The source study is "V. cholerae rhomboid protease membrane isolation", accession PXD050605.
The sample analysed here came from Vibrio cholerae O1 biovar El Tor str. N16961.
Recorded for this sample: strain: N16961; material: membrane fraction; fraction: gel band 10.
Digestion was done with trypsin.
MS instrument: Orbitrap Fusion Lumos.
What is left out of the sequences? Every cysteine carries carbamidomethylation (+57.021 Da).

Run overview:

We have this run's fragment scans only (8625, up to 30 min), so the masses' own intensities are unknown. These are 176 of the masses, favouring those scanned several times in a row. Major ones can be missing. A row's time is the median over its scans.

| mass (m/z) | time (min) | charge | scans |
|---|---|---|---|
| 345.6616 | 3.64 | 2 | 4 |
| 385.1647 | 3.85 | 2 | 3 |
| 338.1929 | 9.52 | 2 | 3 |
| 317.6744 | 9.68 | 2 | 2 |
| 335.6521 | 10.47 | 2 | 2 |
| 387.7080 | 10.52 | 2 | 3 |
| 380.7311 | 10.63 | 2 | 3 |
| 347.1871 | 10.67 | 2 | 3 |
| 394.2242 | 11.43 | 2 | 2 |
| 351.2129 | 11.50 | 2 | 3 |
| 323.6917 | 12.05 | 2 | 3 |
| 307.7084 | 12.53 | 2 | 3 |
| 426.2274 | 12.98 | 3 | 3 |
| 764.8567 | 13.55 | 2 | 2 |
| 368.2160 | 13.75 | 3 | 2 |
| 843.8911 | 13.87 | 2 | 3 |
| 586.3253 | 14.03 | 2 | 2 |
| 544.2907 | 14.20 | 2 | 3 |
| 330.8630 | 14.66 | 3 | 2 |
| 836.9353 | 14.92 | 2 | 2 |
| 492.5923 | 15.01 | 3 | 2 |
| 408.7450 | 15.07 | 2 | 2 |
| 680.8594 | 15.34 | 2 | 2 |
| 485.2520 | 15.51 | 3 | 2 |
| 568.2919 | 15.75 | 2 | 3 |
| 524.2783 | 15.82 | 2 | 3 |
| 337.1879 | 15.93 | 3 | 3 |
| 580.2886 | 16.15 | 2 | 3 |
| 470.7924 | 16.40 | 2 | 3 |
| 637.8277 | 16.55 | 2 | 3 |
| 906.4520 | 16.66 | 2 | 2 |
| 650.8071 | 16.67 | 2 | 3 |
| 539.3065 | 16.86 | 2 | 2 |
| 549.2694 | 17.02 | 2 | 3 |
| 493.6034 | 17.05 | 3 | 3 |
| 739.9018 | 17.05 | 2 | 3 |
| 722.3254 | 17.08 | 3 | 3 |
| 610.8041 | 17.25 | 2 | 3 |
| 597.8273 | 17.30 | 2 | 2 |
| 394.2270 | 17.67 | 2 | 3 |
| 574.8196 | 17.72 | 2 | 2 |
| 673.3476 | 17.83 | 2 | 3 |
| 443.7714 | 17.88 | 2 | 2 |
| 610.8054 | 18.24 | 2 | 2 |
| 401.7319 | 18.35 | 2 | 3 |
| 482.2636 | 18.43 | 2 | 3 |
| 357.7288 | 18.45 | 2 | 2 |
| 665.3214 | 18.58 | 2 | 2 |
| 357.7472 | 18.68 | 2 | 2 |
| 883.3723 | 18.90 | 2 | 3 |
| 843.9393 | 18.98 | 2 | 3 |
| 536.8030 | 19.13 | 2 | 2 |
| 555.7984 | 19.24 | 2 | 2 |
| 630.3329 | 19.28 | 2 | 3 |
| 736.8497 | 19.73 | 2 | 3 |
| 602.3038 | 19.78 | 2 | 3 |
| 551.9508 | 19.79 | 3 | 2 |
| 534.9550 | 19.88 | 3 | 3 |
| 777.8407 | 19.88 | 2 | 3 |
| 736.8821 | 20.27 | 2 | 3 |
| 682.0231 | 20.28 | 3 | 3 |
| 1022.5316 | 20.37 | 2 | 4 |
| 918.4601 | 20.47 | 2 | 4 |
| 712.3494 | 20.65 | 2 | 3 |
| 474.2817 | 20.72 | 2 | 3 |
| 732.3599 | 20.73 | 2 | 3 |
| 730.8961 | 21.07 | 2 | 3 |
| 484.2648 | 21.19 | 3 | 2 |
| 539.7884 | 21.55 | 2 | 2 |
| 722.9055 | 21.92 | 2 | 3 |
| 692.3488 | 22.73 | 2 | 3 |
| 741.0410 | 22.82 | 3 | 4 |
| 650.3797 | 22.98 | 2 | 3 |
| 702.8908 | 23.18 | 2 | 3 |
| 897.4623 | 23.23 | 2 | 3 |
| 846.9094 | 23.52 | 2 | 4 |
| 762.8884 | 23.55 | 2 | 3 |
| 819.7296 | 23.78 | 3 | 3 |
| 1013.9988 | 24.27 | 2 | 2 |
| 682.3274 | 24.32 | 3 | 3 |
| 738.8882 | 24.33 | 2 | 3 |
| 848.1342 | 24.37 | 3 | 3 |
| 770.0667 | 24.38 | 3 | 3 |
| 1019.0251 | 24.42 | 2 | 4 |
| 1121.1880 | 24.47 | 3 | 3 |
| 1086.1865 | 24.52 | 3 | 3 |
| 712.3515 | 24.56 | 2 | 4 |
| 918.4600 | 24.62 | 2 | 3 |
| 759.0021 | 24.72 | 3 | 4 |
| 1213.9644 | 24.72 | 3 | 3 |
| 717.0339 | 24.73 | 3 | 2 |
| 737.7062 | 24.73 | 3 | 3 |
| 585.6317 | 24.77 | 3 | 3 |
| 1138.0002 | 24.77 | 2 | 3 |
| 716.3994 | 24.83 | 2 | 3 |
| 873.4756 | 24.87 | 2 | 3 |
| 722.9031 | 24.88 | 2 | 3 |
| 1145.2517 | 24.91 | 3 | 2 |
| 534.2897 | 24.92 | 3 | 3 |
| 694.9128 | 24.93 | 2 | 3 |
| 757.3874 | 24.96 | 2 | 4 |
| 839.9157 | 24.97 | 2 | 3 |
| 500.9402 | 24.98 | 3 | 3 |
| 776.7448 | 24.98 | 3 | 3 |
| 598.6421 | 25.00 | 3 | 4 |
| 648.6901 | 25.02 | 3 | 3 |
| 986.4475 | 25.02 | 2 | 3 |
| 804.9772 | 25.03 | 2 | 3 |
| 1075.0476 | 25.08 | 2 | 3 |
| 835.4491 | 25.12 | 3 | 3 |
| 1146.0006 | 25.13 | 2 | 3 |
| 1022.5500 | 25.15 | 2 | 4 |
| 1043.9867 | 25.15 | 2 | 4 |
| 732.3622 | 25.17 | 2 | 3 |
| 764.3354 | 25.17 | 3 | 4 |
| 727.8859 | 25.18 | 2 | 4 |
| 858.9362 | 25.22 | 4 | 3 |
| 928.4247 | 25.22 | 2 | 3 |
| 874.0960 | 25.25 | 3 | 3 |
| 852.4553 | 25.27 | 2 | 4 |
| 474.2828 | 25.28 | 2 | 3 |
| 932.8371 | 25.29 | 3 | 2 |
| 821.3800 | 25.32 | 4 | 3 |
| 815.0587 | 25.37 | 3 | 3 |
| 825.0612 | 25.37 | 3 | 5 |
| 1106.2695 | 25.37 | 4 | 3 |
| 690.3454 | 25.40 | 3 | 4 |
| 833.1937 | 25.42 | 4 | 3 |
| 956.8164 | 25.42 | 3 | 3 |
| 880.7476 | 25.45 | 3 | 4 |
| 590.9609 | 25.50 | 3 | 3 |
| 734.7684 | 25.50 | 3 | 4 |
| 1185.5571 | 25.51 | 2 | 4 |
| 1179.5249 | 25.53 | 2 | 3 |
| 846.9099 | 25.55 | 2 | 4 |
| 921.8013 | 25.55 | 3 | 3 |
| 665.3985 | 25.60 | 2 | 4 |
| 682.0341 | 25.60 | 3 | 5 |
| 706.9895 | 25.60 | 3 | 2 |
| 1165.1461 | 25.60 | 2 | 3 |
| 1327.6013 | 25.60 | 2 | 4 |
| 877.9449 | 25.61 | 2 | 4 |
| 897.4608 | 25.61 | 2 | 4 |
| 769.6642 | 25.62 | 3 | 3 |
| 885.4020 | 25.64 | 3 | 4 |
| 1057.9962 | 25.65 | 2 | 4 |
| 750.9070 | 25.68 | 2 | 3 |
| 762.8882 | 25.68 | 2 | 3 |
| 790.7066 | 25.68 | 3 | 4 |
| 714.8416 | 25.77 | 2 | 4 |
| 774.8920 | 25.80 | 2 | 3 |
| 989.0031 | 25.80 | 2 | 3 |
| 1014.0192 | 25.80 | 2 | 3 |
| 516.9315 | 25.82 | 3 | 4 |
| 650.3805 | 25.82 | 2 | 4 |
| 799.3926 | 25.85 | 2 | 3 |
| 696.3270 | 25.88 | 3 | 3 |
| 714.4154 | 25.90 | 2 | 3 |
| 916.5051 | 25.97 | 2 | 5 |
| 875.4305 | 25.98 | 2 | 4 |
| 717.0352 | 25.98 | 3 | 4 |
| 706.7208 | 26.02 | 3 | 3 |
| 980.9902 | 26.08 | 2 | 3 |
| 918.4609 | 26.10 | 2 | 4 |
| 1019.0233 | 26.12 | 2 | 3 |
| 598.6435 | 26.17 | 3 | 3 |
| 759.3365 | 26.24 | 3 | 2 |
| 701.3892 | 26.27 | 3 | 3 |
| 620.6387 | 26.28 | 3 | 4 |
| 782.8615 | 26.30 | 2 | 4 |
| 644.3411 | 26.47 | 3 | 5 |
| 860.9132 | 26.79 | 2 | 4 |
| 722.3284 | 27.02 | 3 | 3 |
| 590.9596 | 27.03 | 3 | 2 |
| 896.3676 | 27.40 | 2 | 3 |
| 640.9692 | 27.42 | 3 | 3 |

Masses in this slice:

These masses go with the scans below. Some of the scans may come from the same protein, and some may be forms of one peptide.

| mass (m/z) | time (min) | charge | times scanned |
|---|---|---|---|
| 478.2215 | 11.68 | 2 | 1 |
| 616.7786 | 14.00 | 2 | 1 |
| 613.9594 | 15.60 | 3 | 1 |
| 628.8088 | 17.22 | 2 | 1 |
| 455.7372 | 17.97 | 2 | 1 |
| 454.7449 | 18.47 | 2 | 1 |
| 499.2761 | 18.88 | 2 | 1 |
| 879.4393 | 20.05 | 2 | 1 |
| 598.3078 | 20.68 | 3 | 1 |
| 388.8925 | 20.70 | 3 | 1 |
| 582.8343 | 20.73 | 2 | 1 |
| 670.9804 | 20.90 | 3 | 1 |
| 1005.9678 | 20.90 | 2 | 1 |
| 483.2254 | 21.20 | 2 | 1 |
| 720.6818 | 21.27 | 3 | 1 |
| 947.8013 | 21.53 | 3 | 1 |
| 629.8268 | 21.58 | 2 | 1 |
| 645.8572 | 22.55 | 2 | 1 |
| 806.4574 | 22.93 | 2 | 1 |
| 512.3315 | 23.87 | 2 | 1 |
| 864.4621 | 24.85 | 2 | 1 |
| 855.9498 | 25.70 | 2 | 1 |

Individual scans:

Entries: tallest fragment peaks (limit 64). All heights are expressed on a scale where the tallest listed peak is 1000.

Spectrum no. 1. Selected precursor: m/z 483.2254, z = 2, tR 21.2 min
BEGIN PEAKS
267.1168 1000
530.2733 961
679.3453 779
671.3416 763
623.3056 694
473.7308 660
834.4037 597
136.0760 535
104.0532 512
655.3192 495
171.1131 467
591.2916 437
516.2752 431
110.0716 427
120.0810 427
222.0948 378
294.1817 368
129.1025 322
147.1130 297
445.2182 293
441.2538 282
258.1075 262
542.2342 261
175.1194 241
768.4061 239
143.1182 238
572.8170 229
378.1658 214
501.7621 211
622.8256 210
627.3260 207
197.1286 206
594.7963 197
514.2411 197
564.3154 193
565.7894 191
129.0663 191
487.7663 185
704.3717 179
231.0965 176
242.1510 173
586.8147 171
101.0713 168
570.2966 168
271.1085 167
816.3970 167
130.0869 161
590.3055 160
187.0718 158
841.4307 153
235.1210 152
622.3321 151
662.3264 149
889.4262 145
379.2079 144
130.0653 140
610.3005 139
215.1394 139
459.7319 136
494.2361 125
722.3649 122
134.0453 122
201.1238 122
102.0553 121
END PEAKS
Suggested sequence: MYTEFFK
Match probability: 99%
Next best: none close
Source protein: Phasin domain-containing protein (VC_A0689, Q9KLQ3)
Annotation: 267.1168 (a2), 671.3416 (y5), 834.4037 (y6), 136.0760 (Y immonium), 104.0532 (M immonium), 120.0810 (F immonium), 294.1817 (y2), 129.1025 (y1-H2O), 147.1130 (y1), 441.2538 (y3), 378.1658 (TEF internal), 570.2966 (y4), 816.3970 (y6-H2O), 130.0869 (y1-NH3), 102.0553 (E immonium)

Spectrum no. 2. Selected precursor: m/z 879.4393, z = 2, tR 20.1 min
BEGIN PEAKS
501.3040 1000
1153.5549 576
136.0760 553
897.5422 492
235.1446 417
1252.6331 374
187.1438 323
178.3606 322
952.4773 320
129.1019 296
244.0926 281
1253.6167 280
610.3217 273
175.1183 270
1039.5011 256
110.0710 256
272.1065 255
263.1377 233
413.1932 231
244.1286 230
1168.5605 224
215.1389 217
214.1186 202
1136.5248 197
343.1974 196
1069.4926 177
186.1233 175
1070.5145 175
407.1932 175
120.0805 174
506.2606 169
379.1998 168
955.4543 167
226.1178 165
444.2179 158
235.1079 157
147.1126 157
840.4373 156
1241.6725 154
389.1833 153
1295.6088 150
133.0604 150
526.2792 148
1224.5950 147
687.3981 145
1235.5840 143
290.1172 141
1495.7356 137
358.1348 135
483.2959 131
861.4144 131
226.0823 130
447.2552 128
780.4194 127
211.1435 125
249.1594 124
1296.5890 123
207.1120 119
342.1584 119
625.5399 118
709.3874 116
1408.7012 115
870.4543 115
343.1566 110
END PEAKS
Suggested sequence: VYSGVVNSGDAVYNSVK
Match probability: 99%
Next best: none close
Source protein: Elongation factor G 1 (fusA1, Q9KUZ7)
Annotation: 1153.5549 (y11), 136.0760 (Y immonium), 235.1446 (a2), 1252.6331 (y12), 952.4773 (y9), 129.1019 (y1-H2O), 244.0926 (GDA internal), 610.3217 (y5), 1039.5011 (y10), 263.1377 (b2), 244.1286 (SGV internal), 1136.5248 (y11-NH3), 343.1974 (SGVV internal), 407.1932 (b4), 506.2606 (b5), 379.1998 (a4), 226.1178 (SGV-H2O internal), 147.1126 (y1), 389.1833 (b4-H2O), 1235.5840 (y12-NH3), 1495.7356 (y15), 447.2552 (y4), 780.4194 (y7), 709.3874 (y6), 1408.7012 (y14)

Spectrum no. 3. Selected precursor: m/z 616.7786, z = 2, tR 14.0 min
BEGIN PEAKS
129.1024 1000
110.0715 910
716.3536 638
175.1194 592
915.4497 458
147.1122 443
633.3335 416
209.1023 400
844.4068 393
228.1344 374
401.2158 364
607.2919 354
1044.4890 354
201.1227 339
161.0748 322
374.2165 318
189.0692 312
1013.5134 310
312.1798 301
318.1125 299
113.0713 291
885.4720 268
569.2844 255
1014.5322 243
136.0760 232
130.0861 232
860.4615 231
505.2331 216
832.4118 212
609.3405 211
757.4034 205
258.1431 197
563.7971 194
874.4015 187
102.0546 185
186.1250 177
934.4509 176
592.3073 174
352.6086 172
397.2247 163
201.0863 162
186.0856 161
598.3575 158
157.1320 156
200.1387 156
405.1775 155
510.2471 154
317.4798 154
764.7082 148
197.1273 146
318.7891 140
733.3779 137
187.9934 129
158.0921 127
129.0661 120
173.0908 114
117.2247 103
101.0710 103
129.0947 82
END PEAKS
Suggested sequence: GMEAQFQEHR
Match probability: 99%
Next best: none close
Source protein: Elongation factor G 1 (fusA1, Q9KUZ7)
Annotation: 110.0715 (H immonium), 716.3536 (y5), 175.1194 (y1), 915.4497 (y7), 844.4068 (y6), 1044.4890 (y8), 161.0748 (a2), 189.0692 (b2), 312.1798 (y2), 318.1125 (b3), 569.2844 (y4), 102.0546 (E immonium), 405.1775 (FQE internal), 158.0921 (y1-NH3), 101.0710 (Q immonium)

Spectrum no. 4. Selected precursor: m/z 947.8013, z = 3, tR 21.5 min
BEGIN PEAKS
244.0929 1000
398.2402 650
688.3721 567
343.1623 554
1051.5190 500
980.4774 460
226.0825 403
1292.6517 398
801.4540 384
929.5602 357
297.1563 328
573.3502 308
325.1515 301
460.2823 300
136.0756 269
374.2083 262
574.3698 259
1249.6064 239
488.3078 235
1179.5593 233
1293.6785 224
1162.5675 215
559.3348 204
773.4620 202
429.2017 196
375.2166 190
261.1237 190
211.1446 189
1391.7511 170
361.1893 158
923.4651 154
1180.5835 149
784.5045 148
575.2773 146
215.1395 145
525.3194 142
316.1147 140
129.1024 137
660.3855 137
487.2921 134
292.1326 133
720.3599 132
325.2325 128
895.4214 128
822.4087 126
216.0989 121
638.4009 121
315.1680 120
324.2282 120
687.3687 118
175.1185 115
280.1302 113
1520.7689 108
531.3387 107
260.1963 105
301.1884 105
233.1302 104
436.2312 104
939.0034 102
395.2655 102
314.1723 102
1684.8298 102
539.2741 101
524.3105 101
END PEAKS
Suggested sequence: ENVITTDSGLQYEVLQAGTGTEHPGPK
Match probability: 90%
Next best: none close
Source protein: Peptidyl-prolyl cis-trans isomerase (VC_A0661, Q9KLT0)
Annotation: 244.0929 (b2), 398.2402 (y4), 343.1623 (b3), 1051.5190 (y11), 980.4774 (y10), 226.0825 (b2-H2O), 1292.6517 (y13), 325.1515 (b3-H2O), 136.0756 (Y immonium), 1179.5593 (y12), 1162.5675 (y12-NH3), 1391.7511 (y14), 923.4651 (y9), 215.1395 (IT internal), 129.1024 (y1-H2O), 822.4087 (y8), 216.0989 (a2), 315.1680 (a3), 687.3687 (y14-H2O^2), 1520.7689 (y15), 301.1884 (y3), 539.2741 (b5-H2O)

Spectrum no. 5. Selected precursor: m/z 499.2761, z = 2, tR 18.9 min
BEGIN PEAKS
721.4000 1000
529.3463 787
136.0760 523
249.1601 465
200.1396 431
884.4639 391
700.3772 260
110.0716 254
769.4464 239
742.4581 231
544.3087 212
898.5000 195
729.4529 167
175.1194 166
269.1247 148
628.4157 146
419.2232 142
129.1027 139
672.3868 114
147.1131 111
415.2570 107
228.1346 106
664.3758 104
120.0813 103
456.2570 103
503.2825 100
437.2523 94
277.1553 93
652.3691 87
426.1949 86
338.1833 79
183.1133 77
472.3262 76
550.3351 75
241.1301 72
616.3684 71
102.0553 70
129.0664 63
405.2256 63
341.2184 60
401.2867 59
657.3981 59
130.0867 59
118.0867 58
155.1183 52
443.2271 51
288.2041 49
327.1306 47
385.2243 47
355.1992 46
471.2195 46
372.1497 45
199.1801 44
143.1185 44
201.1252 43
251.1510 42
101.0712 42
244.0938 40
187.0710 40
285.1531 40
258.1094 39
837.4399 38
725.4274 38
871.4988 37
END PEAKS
Suggested sequence: LYGNLVYR
Match probability: 99%
Next best: none close
Source protein: PNPLA domain-containing protein (VC_0603, Q9KUB9)
Annotation: 721.4000 (y6), 136.0760 (Y immonium), 249.1601 (a2), 884.4639 (y7), 175.1194 (y1), 664.3758 (y5), 437.2523 (y3), 277.1553 (b2), 338.1833 (y2), 550.3351 (y4)

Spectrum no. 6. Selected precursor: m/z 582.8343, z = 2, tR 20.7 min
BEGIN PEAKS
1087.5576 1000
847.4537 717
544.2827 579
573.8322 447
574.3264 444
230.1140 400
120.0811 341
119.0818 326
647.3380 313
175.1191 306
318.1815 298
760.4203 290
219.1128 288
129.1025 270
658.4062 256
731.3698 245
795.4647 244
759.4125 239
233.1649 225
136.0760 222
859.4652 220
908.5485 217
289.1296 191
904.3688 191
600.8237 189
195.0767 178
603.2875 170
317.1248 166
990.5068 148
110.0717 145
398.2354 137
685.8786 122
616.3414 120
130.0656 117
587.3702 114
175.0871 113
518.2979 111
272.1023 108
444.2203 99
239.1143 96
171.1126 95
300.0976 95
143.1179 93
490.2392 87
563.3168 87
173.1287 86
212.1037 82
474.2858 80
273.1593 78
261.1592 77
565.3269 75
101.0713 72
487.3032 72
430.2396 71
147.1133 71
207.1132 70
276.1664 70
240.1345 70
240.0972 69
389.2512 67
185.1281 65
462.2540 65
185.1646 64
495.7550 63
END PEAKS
Suggested sequence: QQLHALWLR
Match probability: 99%
Next best: none close
Source protein: LysM domain-containing protein (VC_2567, Q9KP12)
Annotation: 573.8322 (precursor-H2O^2), 574.3264 (precursor-NH3^2), 175.1191 (y1), 658.4062 (y5), 795.4647 (y6), 859.4652 (b7-H2O), 908.5485 (y7), 110.0717 (H immonium), 398.2354 (y6^2), 587.3702 (y4), 239.1143 (b2-H2O), 490.2392 (b4-NH3), 474.2858 (y3), 101.0713 (a1), 240.0972 (b2-NH3)

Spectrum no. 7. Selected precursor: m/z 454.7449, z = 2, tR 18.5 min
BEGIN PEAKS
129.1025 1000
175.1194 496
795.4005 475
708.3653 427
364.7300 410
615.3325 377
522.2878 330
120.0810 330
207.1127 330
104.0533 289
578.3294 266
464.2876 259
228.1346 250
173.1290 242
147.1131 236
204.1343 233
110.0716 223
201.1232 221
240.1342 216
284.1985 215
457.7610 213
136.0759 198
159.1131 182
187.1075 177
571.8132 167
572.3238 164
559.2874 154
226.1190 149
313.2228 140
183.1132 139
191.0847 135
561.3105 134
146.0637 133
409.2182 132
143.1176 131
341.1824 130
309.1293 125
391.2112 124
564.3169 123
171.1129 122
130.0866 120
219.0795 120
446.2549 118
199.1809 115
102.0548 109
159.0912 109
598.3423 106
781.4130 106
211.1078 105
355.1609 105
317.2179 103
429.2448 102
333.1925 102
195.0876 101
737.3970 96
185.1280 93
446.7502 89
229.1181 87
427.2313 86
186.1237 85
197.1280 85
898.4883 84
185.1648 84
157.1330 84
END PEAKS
Suggested sequence: LSGSLFER
Match probability: 98%
Next best: none close
Source protein: 3'3'-cGAMP-specific phosphodiesterase 1 (VC_A0681, Q9KLR1)
Annotation: 175.1194 (y1), 795.4005 (y7), 708.3653 (y6), 120.0810 (F immonium), 173.1290 (a2), 201.1232 (b2), 240.1342 (b3-H2O), 183.1132 (b2-H2O), 564.3169 (y4), 102.0548 (E immonium)

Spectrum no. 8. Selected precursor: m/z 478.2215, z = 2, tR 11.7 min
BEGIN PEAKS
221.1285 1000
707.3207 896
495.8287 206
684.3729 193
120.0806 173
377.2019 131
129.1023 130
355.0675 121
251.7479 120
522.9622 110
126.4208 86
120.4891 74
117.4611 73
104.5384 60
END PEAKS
Suggested sequence: TFSDQTEK
Match probability: 90%
Next best: none close
Source protein: Phasin domain-containing protein (VC_A0689, Q9KLQ3)
Annotation: 221.1285 (a2), 707.3207 (y6), 120.0806 (F immonium), 377.2019 (y3), 129.1023 (y1-H2O)

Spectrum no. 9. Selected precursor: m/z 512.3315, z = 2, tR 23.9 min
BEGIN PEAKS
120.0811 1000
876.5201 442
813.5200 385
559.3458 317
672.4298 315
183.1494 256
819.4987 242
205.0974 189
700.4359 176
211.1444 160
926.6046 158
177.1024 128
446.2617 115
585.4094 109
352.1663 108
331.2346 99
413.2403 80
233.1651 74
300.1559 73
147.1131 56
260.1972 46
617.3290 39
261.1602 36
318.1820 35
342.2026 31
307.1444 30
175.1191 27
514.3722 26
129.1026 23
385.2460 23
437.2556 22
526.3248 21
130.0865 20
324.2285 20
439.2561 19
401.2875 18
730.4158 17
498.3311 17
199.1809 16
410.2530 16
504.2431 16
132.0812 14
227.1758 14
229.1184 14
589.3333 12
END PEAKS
Suggested sequence: PLLDALLLR
Match probability: 99%
Next best: none close
Source protein: ATP synthase gamma chain (atpG, Q9KNH4)
Annotation: 813.5200 (y7), 183.1494 (a2), 700.4359 (y6), 211.1444 (b2), 926.6046 (y8), 585.4094 (y5), 413.2403 (LLDA internal), 300.1559 (LDA internal), 342.2026 (LLD internal), 175.1191 (y1), 514.3722 (y4), 324.2285 (b3), 439.2561 (b4), 401.2875 (y3)

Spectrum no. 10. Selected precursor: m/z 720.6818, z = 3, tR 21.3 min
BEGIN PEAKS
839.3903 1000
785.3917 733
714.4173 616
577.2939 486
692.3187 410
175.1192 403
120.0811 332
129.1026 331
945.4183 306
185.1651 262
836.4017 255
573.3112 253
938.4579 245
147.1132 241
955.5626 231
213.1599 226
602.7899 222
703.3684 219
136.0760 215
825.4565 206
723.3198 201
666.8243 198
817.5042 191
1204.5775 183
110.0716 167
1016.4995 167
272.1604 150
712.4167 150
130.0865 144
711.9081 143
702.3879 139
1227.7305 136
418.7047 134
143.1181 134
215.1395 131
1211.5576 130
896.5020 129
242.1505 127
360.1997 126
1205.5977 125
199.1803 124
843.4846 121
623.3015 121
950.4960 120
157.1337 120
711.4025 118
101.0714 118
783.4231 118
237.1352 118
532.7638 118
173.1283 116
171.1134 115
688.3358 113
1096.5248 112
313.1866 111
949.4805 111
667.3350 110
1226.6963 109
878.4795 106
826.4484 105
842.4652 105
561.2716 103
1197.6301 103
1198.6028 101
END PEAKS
Suggested sequence: VHYHGELLDGTVFDSSVER
Match probability: 99%
Next best: none close
Source protein: Peptidyl-prolyl cis-trans isomerase (VC_A0661, Q9KLT0)
Annotation: 839.3903 (y7), 577.2939 (y5), 692.3187 (y6), 175.1192 (y1), 120.0811 (F immonium), 836.4017 (b7), 938.4579 (y8), 602.7899 (b11-H2O^2), 136.0760 (Y immonium), 723.3198 (b6), 1204.5775 (b11-H2O), 110.0716 (H immonium), 418.7047 (b7^2), 1211.5576 (y11), 237.1352 (b2), 532.7638 (b9^2), 1096.5248 (y10), 949.4805 (b8), 561.2716 (b10^2)

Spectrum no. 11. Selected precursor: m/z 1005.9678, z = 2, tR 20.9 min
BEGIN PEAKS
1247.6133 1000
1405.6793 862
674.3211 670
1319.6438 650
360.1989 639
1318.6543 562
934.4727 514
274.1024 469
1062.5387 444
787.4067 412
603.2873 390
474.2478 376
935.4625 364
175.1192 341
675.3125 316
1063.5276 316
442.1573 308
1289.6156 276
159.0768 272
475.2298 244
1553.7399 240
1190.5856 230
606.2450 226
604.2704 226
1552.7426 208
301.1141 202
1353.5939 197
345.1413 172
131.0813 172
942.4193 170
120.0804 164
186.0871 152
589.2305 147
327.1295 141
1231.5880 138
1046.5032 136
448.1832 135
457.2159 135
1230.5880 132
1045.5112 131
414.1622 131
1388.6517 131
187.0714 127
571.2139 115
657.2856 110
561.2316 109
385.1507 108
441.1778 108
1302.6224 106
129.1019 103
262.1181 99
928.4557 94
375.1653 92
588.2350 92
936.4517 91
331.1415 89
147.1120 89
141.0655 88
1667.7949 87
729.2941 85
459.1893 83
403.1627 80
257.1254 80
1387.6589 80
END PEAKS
Suggested sequence: SADANFSAGQQFLAENGQR
Match probability: 99%
Next best: none close
Source protein: Peptidyl-prolyl cis-trans isomerase (VC_A0661, Q9KLT0)
Annotation: 1247.6133 (y11), 1405.6793 (y13), 674.3211 (y6), 360.1989 (y3), 1318.6543 (y12), 934.4727 (y8), 274.1024 (b3), 1062.5387 (y9), 787.4067 (y7), 603.2873 (y5), 474.2478 (y4), 175.1192 (y1), 442.1573 (b5-NH3), 159.0768 (b2), 1553.7399 (y14+i), 1190.5856 (y10), 606.2450 (b6), 1552.7426 (y14), 301.1141 (DAN internal), 345.1413 (b4), 131.0813 (a2), 120.0804 (F immonium), 186.0871 (AN internal), 589.2305 (b6-NH3), 327.1295 (b4-H2O), 1231.5880 (y11-NH3+i), 448.1832 (DANF internal), 457.2159 (y4-NH3), 1230.5880 (y11-NH3), 1045.5112 (y9-NH3), 1388.6517 (y13-NH3), 187.0714 (AD internal), 657.2856 (y6-NH3), 441.1778 (b5-H2O), 262.1181 (NF internal), 588.2350 (b6-H2O), 141.0655 (b2-H2O), 459.1893 (b5), 257.1254 (QQ internal), 1387.6589 (y13-H2O)

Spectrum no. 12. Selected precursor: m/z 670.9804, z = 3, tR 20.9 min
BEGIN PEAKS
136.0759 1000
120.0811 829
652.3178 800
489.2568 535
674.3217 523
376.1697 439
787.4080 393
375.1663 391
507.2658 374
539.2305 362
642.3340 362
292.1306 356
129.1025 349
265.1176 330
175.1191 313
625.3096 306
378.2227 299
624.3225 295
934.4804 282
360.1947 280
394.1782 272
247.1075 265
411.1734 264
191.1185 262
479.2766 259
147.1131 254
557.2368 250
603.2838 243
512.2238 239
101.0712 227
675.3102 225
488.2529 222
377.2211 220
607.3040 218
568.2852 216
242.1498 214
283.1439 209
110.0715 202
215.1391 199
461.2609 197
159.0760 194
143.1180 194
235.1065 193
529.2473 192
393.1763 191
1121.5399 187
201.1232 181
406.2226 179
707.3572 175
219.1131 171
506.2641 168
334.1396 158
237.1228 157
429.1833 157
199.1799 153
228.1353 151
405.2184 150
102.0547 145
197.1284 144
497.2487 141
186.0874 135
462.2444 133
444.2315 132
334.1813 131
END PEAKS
The same neutral mass as scan 11, in a different charge state and at about the same time. Recurring here: that scan's b2, y1, y3, y5, y6, y7 and y8.
Suggested sequence: SADANFSAGQQFLAENGQR
Match probability: 90%
Next best: none close
Source protein: Peptidyl-prolyl cis-trans isomerase (VC_A0661, Q9KLT0)
Annotation: 120.0811 (F immonium), 674.3217 (y6), 787.4080 (y7), 175.1191 (y1), 934.4804 (y8), 360.1947 (y3), 603.2838 (y5), 101.0712 (Q immonium), 159.0760 (b2), 102.0547 (E immonium)

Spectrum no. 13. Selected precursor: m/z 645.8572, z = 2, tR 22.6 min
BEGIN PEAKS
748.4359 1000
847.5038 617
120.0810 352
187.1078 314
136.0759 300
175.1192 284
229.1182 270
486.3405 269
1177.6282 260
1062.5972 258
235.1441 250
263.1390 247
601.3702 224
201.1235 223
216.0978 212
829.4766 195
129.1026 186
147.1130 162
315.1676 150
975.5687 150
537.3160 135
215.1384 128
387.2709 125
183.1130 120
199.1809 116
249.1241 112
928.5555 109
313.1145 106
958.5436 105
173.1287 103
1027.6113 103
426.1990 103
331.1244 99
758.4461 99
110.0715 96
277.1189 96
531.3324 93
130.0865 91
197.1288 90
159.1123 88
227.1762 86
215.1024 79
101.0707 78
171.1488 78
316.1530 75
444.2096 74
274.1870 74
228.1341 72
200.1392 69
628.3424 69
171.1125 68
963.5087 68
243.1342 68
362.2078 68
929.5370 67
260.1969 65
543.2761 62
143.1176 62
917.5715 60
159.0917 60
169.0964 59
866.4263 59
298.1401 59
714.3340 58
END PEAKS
Suggested sequence: LDSQVFDVIVR
Match probability: 99%
Next best: none close
Source protein: 3'3'-cGAMP-specific phosphodiesterase 1 (VC_A0681, Q9KLR1)
Annotation: 748.4359 (y6), 847.5038 (y7), 120.0810 (F immonium), 187.1078 (DV-CO internal), 175.1192 (y1), 229.1182 (b2), 486.3405 (y4), 1177.6282 (y10), 1062.5972 (y9), 601.3702 (y5), 201.1235 (a2), 216.0978 (SQ internal), 315.1676 (SQV internal), 975.5687 (y8), 387.2709 (y3), 313.1145 (DSQ-H2O internal), 958.5436 (y8-NH3), 426.1990 (b4-H2O), 331.1244 (DSQ internal), 215.1024 (DV internal), 101.0707 (Q immonium), 316.1530 (b3), 444.2096 (b4), 274.1870 (y2), 228.1341 (QV internal), 200.1392 (QV-CO internal), 543.2761 (b5), 298.1401 (b3-H2O)

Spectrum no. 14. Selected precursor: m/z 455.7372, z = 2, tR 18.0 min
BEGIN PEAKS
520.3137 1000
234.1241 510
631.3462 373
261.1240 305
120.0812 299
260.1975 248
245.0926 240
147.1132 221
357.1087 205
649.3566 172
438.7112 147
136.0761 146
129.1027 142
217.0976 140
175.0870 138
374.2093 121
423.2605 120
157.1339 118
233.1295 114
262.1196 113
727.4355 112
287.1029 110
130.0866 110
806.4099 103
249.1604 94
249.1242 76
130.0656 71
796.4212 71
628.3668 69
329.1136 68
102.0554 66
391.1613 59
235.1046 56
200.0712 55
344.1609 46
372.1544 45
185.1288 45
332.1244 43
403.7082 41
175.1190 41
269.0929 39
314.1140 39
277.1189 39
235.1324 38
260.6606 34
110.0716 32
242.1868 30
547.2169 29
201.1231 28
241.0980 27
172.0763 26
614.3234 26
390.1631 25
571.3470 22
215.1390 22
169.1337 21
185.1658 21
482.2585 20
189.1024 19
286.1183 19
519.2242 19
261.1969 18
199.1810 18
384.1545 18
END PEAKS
Suggested sequence: NFEPYIK
Match probability: 99%
Next best: none close
Source protein: Phasin domain-containing protein (VC_A0689, Q9KLQ3)
Annotation: 520.3137 (y4), 234.1241 (a2), 631.3462 (y5-H2O), 261.1240 (PY internal), 120.0812 (F immonium), 260.1975 (y2), 245.0926 (b2-NH3), 147.1132 (y1), 649.3566 (y5), 136.0761 (Y immonium), 129.1027 (y1-H2O), 374.2093 (PYI internal), 423.2605 (y3), 233.1295 (PY-CO internal), 262.1196 (b2), 130.0866 (y1-NH3), 249.1242 (FE-CO internal), 796.4212 (y6), 102.0554 (E immonium), 391.1613 (b3), 277.1189 (FE internal), 260.6606 (y4^2), 242.1868 (y2-H2O)

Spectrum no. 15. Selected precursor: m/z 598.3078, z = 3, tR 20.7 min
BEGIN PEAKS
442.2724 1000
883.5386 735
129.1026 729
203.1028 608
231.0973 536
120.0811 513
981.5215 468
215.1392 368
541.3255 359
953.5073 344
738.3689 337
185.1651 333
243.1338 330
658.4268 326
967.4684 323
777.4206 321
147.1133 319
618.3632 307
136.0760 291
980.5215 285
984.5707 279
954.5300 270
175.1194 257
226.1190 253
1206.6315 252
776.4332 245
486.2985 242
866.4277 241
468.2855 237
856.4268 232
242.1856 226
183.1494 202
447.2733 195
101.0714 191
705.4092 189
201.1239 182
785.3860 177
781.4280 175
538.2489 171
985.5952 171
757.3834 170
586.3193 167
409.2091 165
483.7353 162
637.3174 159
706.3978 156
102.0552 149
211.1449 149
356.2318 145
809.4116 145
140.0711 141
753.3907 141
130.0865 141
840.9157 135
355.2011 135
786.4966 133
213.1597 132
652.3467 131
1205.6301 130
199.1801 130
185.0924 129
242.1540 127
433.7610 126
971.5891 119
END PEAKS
Suggested sequence: LGQELAADKEFSSLER
Match probability: 60%
Next best: other (confidence 40%)
Source protein: ATP-dependent RNA helicase DeaD (deaD, Q9KLE2), if the peptide is right
Annotation: 120.0811 (F immonium), 738.3689 (y6), 175.1194 (y1), 101.0714 (Q immonium), 102.0552 (E immonium)

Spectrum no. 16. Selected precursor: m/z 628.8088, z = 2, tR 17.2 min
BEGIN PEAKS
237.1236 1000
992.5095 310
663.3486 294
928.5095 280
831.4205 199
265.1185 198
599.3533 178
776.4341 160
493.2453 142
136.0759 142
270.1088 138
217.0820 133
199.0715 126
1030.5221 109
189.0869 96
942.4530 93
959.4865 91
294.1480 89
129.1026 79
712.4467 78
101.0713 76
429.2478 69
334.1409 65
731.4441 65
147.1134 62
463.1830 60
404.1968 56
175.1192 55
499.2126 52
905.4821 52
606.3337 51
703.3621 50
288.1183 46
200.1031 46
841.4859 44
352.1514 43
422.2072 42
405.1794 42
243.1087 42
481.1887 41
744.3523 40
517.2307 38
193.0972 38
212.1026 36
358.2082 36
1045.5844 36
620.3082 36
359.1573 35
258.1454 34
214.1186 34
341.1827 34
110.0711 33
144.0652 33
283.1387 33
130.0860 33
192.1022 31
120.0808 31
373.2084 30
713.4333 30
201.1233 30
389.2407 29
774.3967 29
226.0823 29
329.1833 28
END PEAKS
Suggested sequence: TYSELGLAQM[Oxidation]K
Match probability: 90%
Next best: none close
Source protein: Phasin domain-containing protein (VC_A0689, Q9KLQ3)
Annotation: 237.1236 (a2), 992.5095 (y9), 663.3486 (y6), 928.5095 (y9-CH4SO), 265.1185 (b2), 599.3533 (y6-CH4SO), 776.4341 (y7), 493.2453 (y4), 136.0759 (Y immonium), 217.0820 (SE internal), 199.0715 (SE-H2O internal), 189.0869 (SE-CO internal), 294.1480 (y2), 129.1026 (y1-H2O), 101.0713 (Q immonium), 429.2478 (y4-CH4SO), 334.1409 (b3-H2O), 147.1134 (y1), 463.1830 (b4-H2O), 404.1968 (y3-H2O), 905.4821 (y8), 606.3337 (y5), 200.1031 (AQ internal), 352.1514 (b3), 422.2072 (y3), 405.1794 (y3-NH3), 481.1887 (b4), 358.2082 (y3-CH4SO), 620.3082 (precursor-NH3^2), 130.0860 (y1-NH3)

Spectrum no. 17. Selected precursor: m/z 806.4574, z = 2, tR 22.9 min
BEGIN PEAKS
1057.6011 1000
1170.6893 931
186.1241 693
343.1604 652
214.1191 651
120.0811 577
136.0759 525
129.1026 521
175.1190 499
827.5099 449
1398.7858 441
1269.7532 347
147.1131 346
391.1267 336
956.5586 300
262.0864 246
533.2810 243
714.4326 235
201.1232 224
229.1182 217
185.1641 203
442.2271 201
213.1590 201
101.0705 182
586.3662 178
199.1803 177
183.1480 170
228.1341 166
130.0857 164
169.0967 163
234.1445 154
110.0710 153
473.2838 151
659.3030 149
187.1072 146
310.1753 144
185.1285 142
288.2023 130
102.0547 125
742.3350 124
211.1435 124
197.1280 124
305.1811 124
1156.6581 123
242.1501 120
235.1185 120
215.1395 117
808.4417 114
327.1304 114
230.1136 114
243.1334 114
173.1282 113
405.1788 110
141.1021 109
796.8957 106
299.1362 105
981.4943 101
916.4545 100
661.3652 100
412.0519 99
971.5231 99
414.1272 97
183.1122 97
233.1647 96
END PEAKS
Suggested sequence: NVEVLTELQLNAIR
Match probability: 99%
Next best: none close
Source protein: Phasin domain-containing protein (VC_A0689, Q9KLQ3)
Annotation: 1057.6011 (y9), 1170.6893 (y10), 186.1241 (a2), 343.1604 (b3), 214.1191 (b2), 175.1190 (y1), 827.5099 (y7), 1398.7858 (y12), 1269.7532 (y11), 956.5586 (y8), 714.4326 (y6), 201.1232 (VE-CO internal), 229.1182 (VE internal), 185.1641 (VL-CO internal), 442.2271 (b4), 213.1590 (VL internal), 101.0705 (Q immonium), 586.3662 (y5), 228.1341 (LN internal), 473.2838 (y4), 185.1285 (AI internal), 288.2023 (y2), 102.0547 (E immonium), 197.1280 (LT-H2O internal), 242.1501 (LQ internal), 215.1395 (LT internal), 243.1334 (EL internal)

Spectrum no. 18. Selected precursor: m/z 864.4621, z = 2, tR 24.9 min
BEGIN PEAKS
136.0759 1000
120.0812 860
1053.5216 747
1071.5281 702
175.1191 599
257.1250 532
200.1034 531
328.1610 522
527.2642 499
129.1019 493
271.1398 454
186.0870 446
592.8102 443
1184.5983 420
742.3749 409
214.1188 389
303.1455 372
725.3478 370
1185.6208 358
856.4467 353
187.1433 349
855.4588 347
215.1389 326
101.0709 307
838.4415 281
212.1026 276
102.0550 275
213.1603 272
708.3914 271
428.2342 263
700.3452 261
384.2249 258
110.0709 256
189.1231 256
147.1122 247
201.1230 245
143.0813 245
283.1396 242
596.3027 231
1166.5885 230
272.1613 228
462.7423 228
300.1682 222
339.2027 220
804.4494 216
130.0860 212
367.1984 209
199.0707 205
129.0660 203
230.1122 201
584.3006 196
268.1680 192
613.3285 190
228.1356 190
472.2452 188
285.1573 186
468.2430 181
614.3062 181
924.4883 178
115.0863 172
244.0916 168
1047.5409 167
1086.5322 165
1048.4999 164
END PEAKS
Suggested sequence: QAAITQELSEIVGGAAAV
Match probability: 99%
Next best: none close
Source protein: ATP synthase gamma chain (atpG, Q9KNH4)
Annotation: 1053.5216 (b10-H2O), 1071.5281 (b10), 257.1250 (GGAA internal), 200.1034 (b2), 271.1398 (b3), 186.0870 (GGA internal), 1184.5983 (b11), 742.3749 (b7), 214.1188 (VGG internal), 725.3478 (b7-NH3), 855.4588 (b8), 101.0709 (a1), 838.4415 (b8-NH3), 102.0550 (E immonium), 384.2249 (b4), 189.1231 (y2), 596.3027 (b6-NH3), 1166.5885 (b11-H2O), 367.1984 (b4-NH3), 613.3285 (b6), 285.1573 (VGGA internal), 468.2430 (b5-NH3), 924.4883 (b9-H2O)

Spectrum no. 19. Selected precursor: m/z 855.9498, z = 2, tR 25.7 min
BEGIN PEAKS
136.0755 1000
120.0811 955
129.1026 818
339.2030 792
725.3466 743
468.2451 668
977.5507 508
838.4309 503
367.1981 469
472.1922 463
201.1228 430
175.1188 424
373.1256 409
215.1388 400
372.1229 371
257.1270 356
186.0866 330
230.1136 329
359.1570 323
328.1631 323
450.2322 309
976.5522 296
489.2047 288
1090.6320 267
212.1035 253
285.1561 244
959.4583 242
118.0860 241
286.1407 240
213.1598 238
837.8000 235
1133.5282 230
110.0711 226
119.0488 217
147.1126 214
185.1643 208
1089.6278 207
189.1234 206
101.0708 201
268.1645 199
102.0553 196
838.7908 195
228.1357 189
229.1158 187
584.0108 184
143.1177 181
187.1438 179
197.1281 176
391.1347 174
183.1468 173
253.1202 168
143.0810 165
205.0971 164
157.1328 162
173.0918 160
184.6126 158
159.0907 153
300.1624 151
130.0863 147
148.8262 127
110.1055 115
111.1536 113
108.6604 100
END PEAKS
Against scan 18, this peptide measures about 17.02 Da lighter. Shared peaks include that scan's y2. Moved by the same mass: scan 18's b4 to 367.1981, b7 to 725.3466, b8 to 838.4309.
Suggested sequence: [Gln->pyro-Glu]-QAAITQELSEIVGGAAAV
Match probability: 90%
Next best: none close
Source protein: ATP synthase gamma chain (atpG, Q9KNH4)
Annotation: 339.2030 (a4), 725.3466 (b7), 468.2451 (b5), 838.4309 (b8), 367.1981 (b4), 450.2322 (b5-H2O), 118.0860 (y1), 189.1234 (y2), 101.0708 (Q immonium), 102.0553 (E immonium)

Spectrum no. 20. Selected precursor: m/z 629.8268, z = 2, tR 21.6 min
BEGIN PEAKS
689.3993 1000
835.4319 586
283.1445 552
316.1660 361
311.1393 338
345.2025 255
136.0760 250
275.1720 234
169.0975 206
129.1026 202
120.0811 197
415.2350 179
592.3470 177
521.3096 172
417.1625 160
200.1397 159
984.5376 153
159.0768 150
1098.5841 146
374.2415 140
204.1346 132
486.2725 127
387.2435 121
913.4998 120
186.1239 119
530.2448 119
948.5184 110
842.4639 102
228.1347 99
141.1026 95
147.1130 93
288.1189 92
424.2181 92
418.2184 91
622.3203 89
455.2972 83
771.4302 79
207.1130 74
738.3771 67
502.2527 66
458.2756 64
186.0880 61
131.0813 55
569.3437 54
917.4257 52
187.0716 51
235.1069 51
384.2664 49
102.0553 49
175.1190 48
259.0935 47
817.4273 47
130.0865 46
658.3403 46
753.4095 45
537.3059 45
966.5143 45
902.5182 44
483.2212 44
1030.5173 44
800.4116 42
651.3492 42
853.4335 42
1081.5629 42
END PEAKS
Suggested sequence: FYIPSNLGYGK
Match probability: 99%
Next best: none close
Source protein: Peptidyl-prolyl cis-trans isomerase (VC_A0661, Q9KLT0)
Annotation: 835.4319 (b7), 283.1445 (a2), 311.1393 (b2), 136.0760 (Y immonium), 129.1026 (y1-H2O), 120.0811 (F immonium), 204.1346 (y2), 186.1239 (y2-H2O), 948.5184 (y9), 147.1130 (y1), 424.2181 (b3), 418.2184 (y8^2), 738.3771 (y7), 817.4273 (b7-H2O), 130.0865 (y1-NH3), 537.3059 (y5), 651.3492 (y6)
Apparently also in the isolation window: TGEEIKIAAANVPAFVAGK, 3+, precursor 629.35. Ions: 159.0768 (b2), 275.1720 (y3), 288.1189 (b3), 374.2415 (y4), 417.1625 (b4), 521.3096 (y5), 530.2448 (b5), 592.3470 (y6), 658.3403 (b6), 689.3993 (y7), 771.4302 (b7), 842.4639 (b8), 913.4998 (b9), 984.5376 (b10), 1098.5841 (b11)

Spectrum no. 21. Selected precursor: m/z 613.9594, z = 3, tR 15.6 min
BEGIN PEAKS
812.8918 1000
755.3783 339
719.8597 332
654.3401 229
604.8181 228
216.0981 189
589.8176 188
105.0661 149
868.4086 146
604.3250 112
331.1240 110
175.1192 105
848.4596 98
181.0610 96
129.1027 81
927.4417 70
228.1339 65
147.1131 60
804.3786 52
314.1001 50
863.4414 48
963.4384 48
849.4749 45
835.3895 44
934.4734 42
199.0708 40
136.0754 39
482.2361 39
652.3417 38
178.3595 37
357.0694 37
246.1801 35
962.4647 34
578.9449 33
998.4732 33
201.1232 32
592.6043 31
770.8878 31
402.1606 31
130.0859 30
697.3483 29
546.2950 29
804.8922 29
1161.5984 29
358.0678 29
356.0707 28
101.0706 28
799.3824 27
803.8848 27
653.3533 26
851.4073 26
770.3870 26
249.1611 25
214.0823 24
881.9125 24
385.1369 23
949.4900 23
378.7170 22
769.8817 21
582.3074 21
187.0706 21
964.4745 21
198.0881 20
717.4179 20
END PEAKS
Suggested sequence: SQDAMESSRPYAQTIR
Match probability: 99%
Next best: none close
Source protein: ATP synthase gamma chain (atpG, Q9KNH4)
Annotation: 812.8918 (y14^2), 755.3783 (y13^2), 719.8597 (y12^2), 654.3401 (y11^2), 216.0981 (b2), 589.8176 (y10^2), 868.4086 (y15-NH3^2), 331.1240 (b3), 175.1192 (y1), 848.4596 (y7), 804.3786 (y14-NH3^2), 314.1001 (b3-NH3), 199.0708 (b2-NH3), 136.0754 (Y immonium), 402.1606 (b4), 1161.5984 (y10-NH3), 101.0706 (Q immonium), 803.8848 (y14-H2O^2), 385.1369 (b4-NH3), 187.0706 (DA internal), 198.0881 (b2-H2O)

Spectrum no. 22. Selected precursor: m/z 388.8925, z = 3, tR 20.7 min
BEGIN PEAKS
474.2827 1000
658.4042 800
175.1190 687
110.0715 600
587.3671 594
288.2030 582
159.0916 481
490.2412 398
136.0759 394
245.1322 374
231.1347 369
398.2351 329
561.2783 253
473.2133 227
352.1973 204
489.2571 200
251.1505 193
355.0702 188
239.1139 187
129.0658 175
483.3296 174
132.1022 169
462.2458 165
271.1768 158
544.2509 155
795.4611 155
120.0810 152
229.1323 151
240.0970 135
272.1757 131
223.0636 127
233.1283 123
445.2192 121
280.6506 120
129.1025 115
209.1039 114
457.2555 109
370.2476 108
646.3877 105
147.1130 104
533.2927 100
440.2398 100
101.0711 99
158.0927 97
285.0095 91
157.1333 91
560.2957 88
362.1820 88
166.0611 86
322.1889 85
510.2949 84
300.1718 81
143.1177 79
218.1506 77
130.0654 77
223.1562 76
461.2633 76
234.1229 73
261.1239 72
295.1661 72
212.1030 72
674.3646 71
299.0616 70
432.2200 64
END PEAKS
Same neutral mass as scan 6, in a different charge state and at about the same time. Recurring here: that scan's y1, y3, y4, y5, y6 and y6^2.
Suggested sequence: QQLHALWLR
Match probability: 99%
Next best: none close
Source protein: LysM domain-containing protein (VC_2567, Q9KP12)
Annotation: 474.2827 (y3), 658.4042 (y5), 175.1190 (y1), 110.0715 (H immonium), 587.3671 (y4), 288.2030 (y2), 159.0916 (W immonium), 490.2412 (b4-NH3), 245.1322 (b4-H2O^2), 398.2351 (y6^2), 561.2783 (b5-NH3), 352.1973 (b3-H2O), 489.2571 (b4-H2O), 251.1505 (LH internal), 239.1139 (b2-H2O), 271.1768 (y2-NH3), 795.4611 (y6), 229.1323 (a2), 240.0970 (b2-NH3), 272.1757 (LW-CO internal), 280.6506 (b5-H2O^2), 209.1039 (HA internal), 457.2555 (y3-NH3), 101.0711 (a1), 158.0927 (y1-NH3), 560.2957 (b5-H2O), 322.1889 (LHA internal), 510.2949 (y8-NH3^2), 300.1718 (LW internal), 223.1562 (LH-CO internal), 674.3646 (b6-NH3)

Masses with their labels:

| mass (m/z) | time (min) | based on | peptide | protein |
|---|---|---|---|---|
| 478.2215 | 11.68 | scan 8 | TFSDQTEK | Phasin domain-containing protein (Q9KLQ3) |
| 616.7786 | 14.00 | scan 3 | GMEAQFQEHR | fusA1 |
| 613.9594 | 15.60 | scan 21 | SQDAMESSRPYAQTIR | atpG |
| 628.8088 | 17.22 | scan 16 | TYSELGLAQM[Oxidation]K | Phasin domain-containing protein (Q9KLQ3) |
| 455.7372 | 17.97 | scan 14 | NFEPYIK | Phasin domain-containing protein (Q9KLQ3) |
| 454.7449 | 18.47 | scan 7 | LSGSLFER | VC_A0681 |
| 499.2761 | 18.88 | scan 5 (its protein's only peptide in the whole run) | LYGNLVYR | PNPLA domain-containing protein (Q9KUB9) (rests on one peptide) |
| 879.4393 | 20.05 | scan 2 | VYSGVVNSGDAVYNSVK | fusA1 |
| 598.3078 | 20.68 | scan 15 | LGQELAADKEFSSLER (uncertain) | deaD, if the peptide is right |
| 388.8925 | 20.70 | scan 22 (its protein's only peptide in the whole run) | QQLHALWLR | LysM domain-containing protein (Q9KP12) (rests on one peptide) |
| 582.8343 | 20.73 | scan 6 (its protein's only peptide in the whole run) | QQLHALWLR | LysM domain-containing protein (Q9KP12) (rests on one peptide) |
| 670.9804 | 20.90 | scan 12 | SADANFSAGQQFLAENGQR | Peptidyl-prolyl cis-trans isomerase (Q9KLT0) |
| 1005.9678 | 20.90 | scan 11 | SADANFSAGQQFLAENGQR | Peptidyl-prolyl cis-trans isomerase (Q9KLT0) |
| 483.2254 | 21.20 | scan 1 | MYTEFFK | Phasin domain-containing protein (Q9KLQ3) |
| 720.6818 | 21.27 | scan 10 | VHYHGELLDGTVFDSSVER | Peptidyl-prolyl cis-trans isomerase (Q9KLT0) |
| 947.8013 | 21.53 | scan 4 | ENVITTDSGLQYEVLQAGTGTEHPGPK | Peptidyl-prolyl cis-trans isomerase (Q9KLT0) |
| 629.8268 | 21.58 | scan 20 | FYIPSNLGYGK | Peptidyl-prolyl cis-trans isomerase (Q9KLT0) |
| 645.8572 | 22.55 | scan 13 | LDSQVFDVIVR | VC_A0681 |
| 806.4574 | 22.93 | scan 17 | NVEVLTELQLNAIR | Phasin domain-containing protein (Q9KLQ3) |
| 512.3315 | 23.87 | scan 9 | PLLDALLLR | atpG |
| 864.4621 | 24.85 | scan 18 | QAAITQELSEIVGGAAAV | atpG |
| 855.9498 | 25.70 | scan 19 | [Gln->pyro-Glu]-QAAITQELSEIVGGAAAV | atpG |

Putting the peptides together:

- Scans 1, 8, 14, 16 and 17: 5 peptides of Phasin domain-containing protein (VC_A0689, Q9KLQ3). These scans cover residues 1-22 and 30-54 of its 115 residues.
- Scans 2 and 3: 2 peptides of Elongation factor G 1 (fusA1, Q9KUZ7). These scans cover residues 74-83 and 336-352 of its 698 residues.
- Scans 4, 10, 11, 12 and 20: 4 peptides of Peptidyl-prolyl cis-trans isomerase (VC_A0661, Q9KLT0). These scans cover residues 27-72, 77-95 and 125-135 of its 157 residues.
- Scans 7 and 13: 2 peptides of 3'3'-cGAMP-specific phosphodiesterase 1 (VC_A0681, Q9KLR1). These scans cover residues 182-189 and 403-413 of its 431 residues.
- Scans 9, 18, 19 and 21: 3 peptides of ATP synthase gamma chain (atpG, Q9KNH4). These scans cover residues 35-50, 215-223 and 271-288 of its 288 residues.